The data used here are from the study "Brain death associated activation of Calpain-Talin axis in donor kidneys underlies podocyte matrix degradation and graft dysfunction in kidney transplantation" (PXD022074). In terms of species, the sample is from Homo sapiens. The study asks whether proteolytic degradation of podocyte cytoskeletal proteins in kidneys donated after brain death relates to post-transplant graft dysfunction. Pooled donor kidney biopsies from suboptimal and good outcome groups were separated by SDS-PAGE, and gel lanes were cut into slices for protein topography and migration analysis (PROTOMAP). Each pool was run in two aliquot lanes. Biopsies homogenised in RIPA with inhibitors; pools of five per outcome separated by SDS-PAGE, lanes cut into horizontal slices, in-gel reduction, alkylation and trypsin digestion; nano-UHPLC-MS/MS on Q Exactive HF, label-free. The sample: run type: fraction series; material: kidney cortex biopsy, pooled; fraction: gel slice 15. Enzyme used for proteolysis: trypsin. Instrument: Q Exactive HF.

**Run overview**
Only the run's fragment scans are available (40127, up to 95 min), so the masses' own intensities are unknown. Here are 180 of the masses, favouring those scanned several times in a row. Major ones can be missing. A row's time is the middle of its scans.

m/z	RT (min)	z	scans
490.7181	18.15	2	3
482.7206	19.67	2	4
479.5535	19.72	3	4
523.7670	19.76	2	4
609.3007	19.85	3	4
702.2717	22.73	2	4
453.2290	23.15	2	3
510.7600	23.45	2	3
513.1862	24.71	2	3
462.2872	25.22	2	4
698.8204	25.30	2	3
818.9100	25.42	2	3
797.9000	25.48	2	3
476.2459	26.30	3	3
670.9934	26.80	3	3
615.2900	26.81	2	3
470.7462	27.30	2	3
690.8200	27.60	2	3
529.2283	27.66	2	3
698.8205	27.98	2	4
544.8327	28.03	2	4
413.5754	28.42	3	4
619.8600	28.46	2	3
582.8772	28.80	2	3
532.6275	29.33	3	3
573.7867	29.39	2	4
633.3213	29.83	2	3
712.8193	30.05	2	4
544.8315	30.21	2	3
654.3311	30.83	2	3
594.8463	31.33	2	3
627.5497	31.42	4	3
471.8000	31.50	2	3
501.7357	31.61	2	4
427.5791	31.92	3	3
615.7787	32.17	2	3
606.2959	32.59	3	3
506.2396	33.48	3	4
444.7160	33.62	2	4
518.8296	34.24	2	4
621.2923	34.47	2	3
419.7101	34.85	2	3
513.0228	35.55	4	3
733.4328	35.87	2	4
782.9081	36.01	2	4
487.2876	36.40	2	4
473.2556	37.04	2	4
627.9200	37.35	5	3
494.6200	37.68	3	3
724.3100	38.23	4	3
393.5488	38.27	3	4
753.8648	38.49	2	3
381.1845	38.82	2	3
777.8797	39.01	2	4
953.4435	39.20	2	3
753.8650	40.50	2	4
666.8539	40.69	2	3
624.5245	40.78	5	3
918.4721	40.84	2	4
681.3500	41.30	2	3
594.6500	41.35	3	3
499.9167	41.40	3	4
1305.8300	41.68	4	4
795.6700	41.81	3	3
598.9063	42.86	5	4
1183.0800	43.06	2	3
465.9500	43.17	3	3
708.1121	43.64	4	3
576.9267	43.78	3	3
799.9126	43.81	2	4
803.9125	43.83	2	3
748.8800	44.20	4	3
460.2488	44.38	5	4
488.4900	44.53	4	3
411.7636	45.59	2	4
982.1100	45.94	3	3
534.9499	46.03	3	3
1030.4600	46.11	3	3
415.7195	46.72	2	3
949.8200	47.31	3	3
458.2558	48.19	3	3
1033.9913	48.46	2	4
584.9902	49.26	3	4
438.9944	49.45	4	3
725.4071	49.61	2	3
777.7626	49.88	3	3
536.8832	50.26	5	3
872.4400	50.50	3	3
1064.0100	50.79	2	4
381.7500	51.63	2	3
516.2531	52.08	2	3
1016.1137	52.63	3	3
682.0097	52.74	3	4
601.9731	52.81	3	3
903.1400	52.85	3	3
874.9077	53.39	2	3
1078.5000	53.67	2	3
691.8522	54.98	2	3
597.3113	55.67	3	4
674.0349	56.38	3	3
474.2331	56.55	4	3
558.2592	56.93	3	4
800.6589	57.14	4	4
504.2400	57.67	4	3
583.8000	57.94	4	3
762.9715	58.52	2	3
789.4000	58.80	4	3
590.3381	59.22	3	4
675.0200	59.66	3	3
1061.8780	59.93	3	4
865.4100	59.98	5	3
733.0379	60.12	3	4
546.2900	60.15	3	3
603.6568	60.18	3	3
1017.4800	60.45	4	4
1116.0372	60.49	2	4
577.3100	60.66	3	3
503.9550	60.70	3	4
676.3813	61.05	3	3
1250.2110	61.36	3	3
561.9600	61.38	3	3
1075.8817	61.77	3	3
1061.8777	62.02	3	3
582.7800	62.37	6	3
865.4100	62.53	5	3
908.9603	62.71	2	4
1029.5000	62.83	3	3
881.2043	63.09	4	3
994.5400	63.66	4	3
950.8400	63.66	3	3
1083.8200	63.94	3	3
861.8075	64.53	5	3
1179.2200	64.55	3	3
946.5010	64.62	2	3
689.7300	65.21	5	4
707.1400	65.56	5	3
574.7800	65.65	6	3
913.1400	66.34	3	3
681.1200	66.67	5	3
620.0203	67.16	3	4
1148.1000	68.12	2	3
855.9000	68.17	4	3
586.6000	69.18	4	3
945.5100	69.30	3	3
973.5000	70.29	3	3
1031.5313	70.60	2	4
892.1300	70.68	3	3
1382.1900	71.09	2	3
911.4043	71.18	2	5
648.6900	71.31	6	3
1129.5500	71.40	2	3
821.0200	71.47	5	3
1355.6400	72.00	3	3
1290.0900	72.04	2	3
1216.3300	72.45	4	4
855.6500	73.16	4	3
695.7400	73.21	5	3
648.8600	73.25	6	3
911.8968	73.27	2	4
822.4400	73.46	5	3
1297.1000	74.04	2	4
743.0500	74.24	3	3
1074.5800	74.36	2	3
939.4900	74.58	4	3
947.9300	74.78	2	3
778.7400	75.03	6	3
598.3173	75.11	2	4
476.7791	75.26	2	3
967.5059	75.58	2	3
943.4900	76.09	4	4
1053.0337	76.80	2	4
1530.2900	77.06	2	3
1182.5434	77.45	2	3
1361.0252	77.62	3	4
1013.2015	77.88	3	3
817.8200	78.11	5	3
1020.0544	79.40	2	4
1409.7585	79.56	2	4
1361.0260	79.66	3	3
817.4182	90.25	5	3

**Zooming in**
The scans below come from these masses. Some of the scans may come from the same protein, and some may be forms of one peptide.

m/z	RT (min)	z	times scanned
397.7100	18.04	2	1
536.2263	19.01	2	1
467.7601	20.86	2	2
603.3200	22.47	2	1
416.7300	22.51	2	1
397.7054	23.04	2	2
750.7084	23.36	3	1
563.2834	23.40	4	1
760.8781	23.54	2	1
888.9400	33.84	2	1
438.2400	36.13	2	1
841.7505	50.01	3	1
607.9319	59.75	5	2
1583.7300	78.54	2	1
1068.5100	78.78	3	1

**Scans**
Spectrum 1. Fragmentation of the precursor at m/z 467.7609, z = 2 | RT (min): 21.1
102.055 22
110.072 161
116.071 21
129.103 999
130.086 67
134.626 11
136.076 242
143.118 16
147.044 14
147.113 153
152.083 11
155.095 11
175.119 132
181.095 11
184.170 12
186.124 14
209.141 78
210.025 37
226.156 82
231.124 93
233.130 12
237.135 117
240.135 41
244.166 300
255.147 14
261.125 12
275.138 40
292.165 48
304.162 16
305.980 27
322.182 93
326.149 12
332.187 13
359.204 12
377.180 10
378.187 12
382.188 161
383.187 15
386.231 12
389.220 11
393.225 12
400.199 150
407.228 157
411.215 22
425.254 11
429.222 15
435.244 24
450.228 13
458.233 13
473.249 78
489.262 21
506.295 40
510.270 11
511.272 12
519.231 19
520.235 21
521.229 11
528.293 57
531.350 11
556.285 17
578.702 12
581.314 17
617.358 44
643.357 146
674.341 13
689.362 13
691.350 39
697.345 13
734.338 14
Proposed sequence: YKHVYPK
Estimated confidence: secure, 99%
Annotation: immonium H at 110.072 | y1-H2O at 129.103 | y1-NH3 at 130.086 | immonium Y at 136.076 | y1 at 147.113 | y2-H2O at 226.156 | y2 at 244.166 | b2-NH3 at 275.138 | b2 at 292.165 | y5++ at 322.182 | y6++ at 386.231 | y3-H2O at 389.220 | int HVY at 400.199 | y3 at 407.228 | b3-H2O at 411.215 | b3 at 429.222 | y4 at 506.295 | b4-NH3 at 511.272 | b4 at 528.293 | y5 at 643.357 | b5 at 691.350

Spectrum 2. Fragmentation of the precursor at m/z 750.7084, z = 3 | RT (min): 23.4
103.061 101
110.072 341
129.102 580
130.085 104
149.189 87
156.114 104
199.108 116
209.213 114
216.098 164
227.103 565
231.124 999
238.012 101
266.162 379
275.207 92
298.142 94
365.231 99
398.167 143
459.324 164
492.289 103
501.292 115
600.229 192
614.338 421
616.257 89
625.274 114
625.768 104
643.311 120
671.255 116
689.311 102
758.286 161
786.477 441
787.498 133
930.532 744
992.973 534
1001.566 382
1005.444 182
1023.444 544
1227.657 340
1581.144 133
Proposed sequence: KHPGGGESDASPEAGSGGGGVALKK
Estimated confidence: probable, 90%
Annotation: immonium H at 110.072 | y1-H2O at 129.102 | y1-NH3 at 130.085 | int PE-CO at 199.108 | int AGS at 216.098 | int PE at 227.103 | b2 at 266.162 | y2 at 275.207 | y8++ at 365.231 | int PGGGE at 398.167 | y4 at 459.324 | y12-H2O++ at 492.289 | y12++ at 501.292 | y14++ at 614.338 | b13++ at 625.274 | b15++ at 689.311 | y9 at 786.477 | y11 at 930.532 | y23++ at 992.973 | y12 at 1001.566 | b11-H2O at 1005.444 | b11 at 1023.444 | y14 at 1227.657

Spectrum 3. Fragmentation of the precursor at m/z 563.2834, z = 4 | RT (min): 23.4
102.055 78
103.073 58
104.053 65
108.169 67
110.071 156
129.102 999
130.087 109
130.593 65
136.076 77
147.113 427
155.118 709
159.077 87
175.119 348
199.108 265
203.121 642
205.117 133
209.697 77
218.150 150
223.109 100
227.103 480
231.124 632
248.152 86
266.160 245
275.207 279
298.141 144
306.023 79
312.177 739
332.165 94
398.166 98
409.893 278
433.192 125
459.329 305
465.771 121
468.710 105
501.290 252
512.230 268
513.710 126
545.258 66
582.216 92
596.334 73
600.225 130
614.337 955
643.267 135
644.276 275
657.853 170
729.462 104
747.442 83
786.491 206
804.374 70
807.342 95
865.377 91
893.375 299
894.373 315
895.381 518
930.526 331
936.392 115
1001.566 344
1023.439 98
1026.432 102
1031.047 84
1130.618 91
Same neutral mass as scan 2, in a different charge state and at about the same time. Shared peaks include that scan's b11, y2, y4, y9, y11, y12, y12++ and y14++.
Proposed sequence: KHPGGGESDASPEAGSGGGGVALKK
Estimated confidence: secure, 99%
Annotation: immonium E at 102.055 | immonium H at 110.071 | y1-H2O at 129.102 | y1-NH3 at 130.087 | y1 at 147.113 | b2-H2O at 248.152 | b2 at 266.160 | y2 at 275.207 | int PEA at 298.141 | b7++ at 332.165 | int PGGGE at 398.166 | y14+++ at 409.893 | b9++ at 433.192 | y4 at 459.329 | y11++ at 465.771 | b10++ at 468.710 | y12++ at 501.290 | b11++ at 512.230 | y14++ at 614.337 | y15++ at 657.853 | y8 at 729.462 | y9 at 786.491 | b9 at 865.377 | y11 at 930.526 | y12 at 1001.566 | b11 at 1023.439 | y13 at 1130.618

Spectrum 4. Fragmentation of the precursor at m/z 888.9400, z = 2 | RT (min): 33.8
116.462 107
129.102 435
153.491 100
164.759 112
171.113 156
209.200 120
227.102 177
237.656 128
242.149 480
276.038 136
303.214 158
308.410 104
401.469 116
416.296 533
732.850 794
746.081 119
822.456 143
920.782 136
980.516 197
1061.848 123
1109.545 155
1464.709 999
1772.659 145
Proposed sequence: LGAAPEEESAYVAGEKR
Estimated confidence: probable, 90%
Annotation: b2 at 171.113 | int PE at 227.102 | b3 at 242.149 | y2 at 303.214 | y13++ at 732.850 | y7 at 822.456 | y9 at 980.516 | y10 at 1109.545 | y13 at 1464.709

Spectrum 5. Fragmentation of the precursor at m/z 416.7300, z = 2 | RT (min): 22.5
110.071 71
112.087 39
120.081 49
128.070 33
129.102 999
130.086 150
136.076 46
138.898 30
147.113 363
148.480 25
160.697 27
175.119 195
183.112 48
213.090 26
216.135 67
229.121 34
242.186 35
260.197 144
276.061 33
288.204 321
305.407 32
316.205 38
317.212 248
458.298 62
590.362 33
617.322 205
Proposed sequence: KSGENVAK
Estimated confidence: outside chance, 35%
Annotation: y1-H2O at 129.102 | y1-NH3 at 130.086 | y1 at 147.113 | b2 at 216.135 | y3 at 317.212 | y6 at 617.322

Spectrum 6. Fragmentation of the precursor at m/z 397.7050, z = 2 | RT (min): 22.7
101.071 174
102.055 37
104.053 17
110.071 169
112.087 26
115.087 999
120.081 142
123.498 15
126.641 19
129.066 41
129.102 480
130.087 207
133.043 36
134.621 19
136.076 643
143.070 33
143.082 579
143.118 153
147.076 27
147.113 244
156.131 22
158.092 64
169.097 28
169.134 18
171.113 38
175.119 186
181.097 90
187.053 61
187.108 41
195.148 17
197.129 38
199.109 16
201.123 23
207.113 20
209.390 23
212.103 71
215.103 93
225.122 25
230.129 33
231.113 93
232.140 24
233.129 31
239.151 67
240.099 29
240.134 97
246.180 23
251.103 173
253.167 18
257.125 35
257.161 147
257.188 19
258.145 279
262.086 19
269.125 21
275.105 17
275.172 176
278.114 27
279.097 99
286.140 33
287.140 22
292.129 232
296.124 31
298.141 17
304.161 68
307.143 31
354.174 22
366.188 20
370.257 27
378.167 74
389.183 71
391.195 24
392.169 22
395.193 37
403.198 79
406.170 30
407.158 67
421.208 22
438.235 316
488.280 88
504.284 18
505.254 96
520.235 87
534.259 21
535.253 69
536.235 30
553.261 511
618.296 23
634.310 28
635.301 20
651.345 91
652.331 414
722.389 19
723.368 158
Proposed sequence: AAVDYQK
Estimated confidence: secure, 99%
Annotation: immonium Q at 101.071 | a2 at 115.087 | y1-H2O at 129.102 | y1-NH3 at 130.087 | immonium Y at 136.076 | b2 at 143.082 | int AV-CO at 143.118 | y1 at 147.113 | int AV at 171.113 | int VD-CO at 187.108 | int VD at 215.103 | int DY-CO at 251.103 | y2-H2O at 257.161 | y2-NH3 at 258.145 | y2 at 275.172 | int DY at 279.097 | int AVD at 286.140 | int YQ at 292.129 | int VDY at 378.167 | int DYQ at 407.158 | y3-NH3 at 421.208 | y3 at 438.235 | b5 at 520.235 | y4-H2O at 535.253 | y4-NH3 at 536.235 | y4 at 553.261 | y5-NH3 at 635.301 | y5 at 652.331 | y6 at 723.368

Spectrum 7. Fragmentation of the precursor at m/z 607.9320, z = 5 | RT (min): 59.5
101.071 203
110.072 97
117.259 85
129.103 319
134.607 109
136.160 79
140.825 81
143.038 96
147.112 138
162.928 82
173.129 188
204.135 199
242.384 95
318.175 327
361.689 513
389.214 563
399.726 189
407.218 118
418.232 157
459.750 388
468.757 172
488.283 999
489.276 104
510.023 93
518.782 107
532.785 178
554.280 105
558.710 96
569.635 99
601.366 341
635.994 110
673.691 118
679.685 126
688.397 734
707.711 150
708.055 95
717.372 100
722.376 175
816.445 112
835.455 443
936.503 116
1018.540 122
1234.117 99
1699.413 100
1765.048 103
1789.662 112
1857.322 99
Proposed sequence: GIIVSIIC[+57.0215]NMQSVGLNSTALKIALEFDK via the M+1 peak
Estimated confidence: uncertain, 40%
Close rivals: GIIVSIIC[+57.0215]N[+0.9840]MQSVGLNSTALKIALEFDK, outside chance, 10%; GIIVSIIC[+57.0215]NMQSVGLN[+0.9840]STALKIALEFDK, outside chance, 5%
Annotation, taking the likeliest candidate: immonium Q at 101.071 | y1-H2O at 129.103 | y1 at 147.112 | y6++ at 361.689 | y7++ at 418.232 | y6 at 722.376 | y7 at 835.455

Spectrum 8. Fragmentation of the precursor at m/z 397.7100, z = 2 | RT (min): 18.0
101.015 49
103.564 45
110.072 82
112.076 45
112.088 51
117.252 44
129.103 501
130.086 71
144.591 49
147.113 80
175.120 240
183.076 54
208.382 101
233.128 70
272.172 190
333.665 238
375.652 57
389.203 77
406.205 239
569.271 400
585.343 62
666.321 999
Proposed sequence: KPYGSSR
Estimated confidence: secure, 99%
Annotation: immonium R-NH3 at 112.088 | y1 at 175.120 | y6++ at 333.665 | prec-NH3++ at 389.203 | y4 at 406.205 | y5 at 569.271 | y6 at 666.321

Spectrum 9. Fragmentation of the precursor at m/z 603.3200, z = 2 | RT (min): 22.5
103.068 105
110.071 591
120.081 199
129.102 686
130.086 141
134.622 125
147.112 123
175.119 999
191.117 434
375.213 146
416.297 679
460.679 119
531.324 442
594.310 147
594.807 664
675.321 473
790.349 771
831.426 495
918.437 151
Proposed sequence: AFRGQDDKIR
Estimated confidence: probable, 90%
Annotation: immonium F at 120.081 | y1 at 175.119 | a2 at 191.117 | b3 at 375.213 | y3 at 416.297 | y4 at 531.324 | prec-H2O++ at 594.310 | prec-NH3++ at 594.807 | b6 at 675.321 | b7 at 790.349 | y7 at 831.426 | b8 at 918.437

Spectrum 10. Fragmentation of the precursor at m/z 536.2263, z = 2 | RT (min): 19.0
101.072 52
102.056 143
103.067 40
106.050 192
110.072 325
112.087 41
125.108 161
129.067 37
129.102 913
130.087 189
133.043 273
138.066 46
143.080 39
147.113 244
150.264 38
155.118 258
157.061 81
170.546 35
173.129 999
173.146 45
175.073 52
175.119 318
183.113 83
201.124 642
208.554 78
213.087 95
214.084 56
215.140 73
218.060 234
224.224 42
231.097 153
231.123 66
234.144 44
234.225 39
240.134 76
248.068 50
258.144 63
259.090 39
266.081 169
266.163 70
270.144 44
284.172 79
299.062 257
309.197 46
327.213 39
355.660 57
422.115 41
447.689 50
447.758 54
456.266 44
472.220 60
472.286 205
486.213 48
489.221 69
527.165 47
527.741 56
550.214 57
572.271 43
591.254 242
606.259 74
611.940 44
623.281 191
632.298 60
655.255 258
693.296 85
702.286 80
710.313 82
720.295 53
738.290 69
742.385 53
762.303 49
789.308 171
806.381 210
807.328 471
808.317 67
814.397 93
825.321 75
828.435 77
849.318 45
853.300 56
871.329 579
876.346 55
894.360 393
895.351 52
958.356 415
Proposed sequence: LSSEKGM[+15.9949]GC[+57.0215]S
Estimated confidence: secure, 99%
Annotation: immonium E at 102.056 | y1 at 106.050 | immonium C(cam) at 133.043 | a2 at 173.129 | b2-H2O at 183.113 | b2 at 201.124 | y2-H2O at 248.068 | y2 at 266.081 | b3-H2O at 270.144 | int GM[+15.9949]GC[+57.0215] at 422.115 | y5 at 527.165 | y6-CH4SO at 591.254 | y6 at 655.255 | y7-CH4SO at 720.295 | b8 at 806.381 | y8-CH4SO at 807.328 | y8 at 871.329 | y9-CH4SO at 894.360 | y9 at 958.356

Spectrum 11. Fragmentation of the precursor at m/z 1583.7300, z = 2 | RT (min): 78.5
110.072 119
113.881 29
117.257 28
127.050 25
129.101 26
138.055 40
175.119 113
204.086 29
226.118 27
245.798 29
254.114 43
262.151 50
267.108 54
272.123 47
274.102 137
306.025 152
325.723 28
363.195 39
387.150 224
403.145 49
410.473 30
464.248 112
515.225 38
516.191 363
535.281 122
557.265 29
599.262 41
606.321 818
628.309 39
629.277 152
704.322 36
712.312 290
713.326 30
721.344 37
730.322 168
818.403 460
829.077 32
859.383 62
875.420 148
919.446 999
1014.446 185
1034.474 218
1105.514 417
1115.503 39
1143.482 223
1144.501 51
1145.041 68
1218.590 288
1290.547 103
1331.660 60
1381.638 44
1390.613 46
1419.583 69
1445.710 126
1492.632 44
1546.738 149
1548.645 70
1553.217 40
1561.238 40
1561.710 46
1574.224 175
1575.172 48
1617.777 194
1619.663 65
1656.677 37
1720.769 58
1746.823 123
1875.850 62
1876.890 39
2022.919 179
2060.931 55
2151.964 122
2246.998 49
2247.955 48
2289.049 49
Proposed sequence: unknown

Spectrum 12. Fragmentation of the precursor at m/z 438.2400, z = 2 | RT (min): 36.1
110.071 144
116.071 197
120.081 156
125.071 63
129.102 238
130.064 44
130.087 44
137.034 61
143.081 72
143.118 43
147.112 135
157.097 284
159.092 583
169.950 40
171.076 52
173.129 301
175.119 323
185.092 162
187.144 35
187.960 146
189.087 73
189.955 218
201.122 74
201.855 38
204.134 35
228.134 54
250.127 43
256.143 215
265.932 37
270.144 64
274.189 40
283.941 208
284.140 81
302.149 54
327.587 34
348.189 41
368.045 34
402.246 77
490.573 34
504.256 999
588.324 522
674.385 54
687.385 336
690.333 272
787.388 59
Proposed sequence: STVWQVR
Estimated confidence: secure, 99%
Annotation: immonium W at 159.092 | b2-H2O at 171.076 | y1 at 175.119 | b2 at 189.087 | b3-H2O at 270.144 | y2 at 274.189 | y3 at 402.246 | y4 at 588.324

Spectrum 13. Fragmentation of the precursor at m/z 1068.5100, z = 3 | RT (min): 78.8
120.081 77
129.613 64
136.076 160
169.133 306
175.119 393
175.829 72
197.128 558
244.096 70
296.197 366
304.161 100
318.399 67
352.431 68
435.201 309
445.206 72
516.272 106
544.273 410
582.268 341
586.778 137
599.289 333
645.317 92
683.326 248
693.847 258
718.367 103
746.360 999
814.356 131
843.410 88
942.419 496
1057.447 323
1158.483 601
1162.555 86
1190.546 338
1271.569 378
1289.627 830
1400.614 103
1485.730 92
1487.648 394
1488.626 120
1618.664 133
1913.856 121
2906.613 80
Proposed sequence: HSGGFIFPPSYVPVVMSELTDQMTFMER via the M+1 peak
Estimated confidence: probable, 90%
Annotation: immonium F at 120.081 | immonium Y at 136.076 | int VP-CO at 169.133 | y1 at 175.119 | int VP at 197.128 | int VPV at 296.197 | y2 at 304.161 | y3 at 435.201 | int PPSY at 445.206 | int PPSYV at 544.273 | y4 at 582.268 | b11-H2O++ at 586.778 | b6 at 599.289 | b12++ at 645.317 | y5 at 683.326 | b13++ at 693.847 | a7 at 718.367 | b7 at 746.360 | y6 at 814.356 | b8 at 843.410 | y7 at 942.419 | y8 at 1057.447 | y9 at 1158.483 | b11 at 1190.546 | y10 at 1271.569 | b12 at 1289.627 | y11 at 1400.614 | b14 at 1485.730 | y12 at 1487.648 | y13 at 1618.664 | y16 at 1913.856

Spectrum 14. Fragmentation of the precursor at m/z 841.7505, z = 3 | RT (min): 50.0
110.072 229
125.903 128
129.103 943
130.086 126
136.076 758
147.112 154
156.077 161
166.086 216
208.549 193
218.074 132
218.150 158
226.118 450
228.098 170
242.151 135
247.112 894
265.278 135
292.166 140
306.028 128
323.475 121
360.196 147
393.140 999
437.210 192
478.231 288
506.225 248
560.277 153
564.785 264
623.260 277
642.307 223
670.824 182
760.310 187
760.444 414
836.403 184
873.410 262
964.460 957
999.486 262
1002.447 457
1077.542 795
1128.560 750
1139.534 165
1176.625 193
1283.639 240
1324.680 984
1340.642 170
Proposed sequence: GTSYKYEVALAGPALELHNC[+57.0215]MAK
Estimated confidence: probable, 90%
Annotation: immonium H at 110.072 | y1-H2O at 129.103 | y1-NH3 at 130.086 | immonium Y at 136.076 | y1 at 147.112 | y2 at 218.150 | int AGP at 226.118 | b3-H2O at 228.098 | int LAG at 242.151 | y7++ at 437.210 | y5 at 623.260 | y11++ at 642.307 | y12++ at 670.824 | y6 at 760.310 | y7 at 873.410 | b9 at 999.486 | y8 at 1002.447 | y11 at 1283.639 | y12 at 1340.642
Another precursor seems to contribute: YDNIVIGAGFSGHGFK (2+), giving b3 at 393.140 | b4 at 506.225 | y8 at 836.403 | y10 at 964.460 | y11 at 1077.542

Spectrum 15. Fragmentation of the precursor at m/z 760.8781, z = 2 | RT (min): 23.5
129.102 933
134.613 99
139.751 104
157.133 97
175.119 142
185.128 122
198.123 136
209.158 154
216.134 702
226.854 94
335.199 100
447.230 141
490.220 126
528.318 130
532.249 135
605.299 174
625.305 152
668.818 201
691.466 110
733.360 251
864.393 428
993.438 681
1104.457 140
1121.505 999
Proposed sequence: ALSKQEMQSAGSQR
Estimated confidence: secure, 99%
Annotation: a2 at 157.133 | y1 at 175.119 | b2 at 185.128 | int SK-H2O at 198.123 | int SK at 216.134 | y4 at 447.230 | b5 at 528.318 | y6 at 605.299 | y11++ at 625.305 | y12++ at 668.818 | y7 at 733.360 | y8 at 864.393 | y9 at 993.438 | y10-NH3 at 1104.457 | y10 at 1121.505

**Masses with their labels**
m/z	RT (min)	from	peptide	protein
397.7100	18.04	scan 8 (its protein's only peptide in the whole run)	KPYGSSR	MTFR1 (rests on one peptide)
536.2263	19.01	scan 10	LSSEKGM[+15.9949]GC[+57.0215]S	PCBP1
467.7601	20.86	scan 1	YKHVYPK	NUDT19
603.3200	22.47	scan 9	AFRGQDDKIR	EHD4
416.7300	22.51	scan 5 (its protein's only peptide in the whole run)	KSGENVAK (only a guess)	PTCD3, if the peptide is right (rests on one peptide)
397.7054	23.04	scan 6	AAVDYQK	MAT2A
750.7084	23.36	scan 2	KHPGGGESDASPEAGSGGGGVALKK	SLC7A8
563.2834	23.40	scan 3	KHPGGGESDASPEAGSGGGGVALKK	SLC7A8
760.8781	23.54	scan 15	ALSKQEMQSAGSQR	HNRNPA3
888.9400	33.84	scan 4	LGAAPEEESAYVAGEKR	NSFL1C
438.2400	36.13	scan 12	STVWQVR	DNAAF10
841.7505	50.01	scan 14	GTSYKYEVALAGPALELHNC[+57.0215]MAK	BABAM1
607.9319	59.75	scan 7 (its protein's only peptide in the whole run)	GIIVSIIC[+57.0215]NMQSVGLNSTALKIALEFDK via the M+1 peak (only a guess)	LACTB, if the peptide is right (rests on one peptide)
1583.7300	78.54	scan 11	unknown	-
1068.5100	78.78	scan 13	HSGGFIFPPSYVPVVMSELTDQMTFMER via the M+1 peak	UGT2B7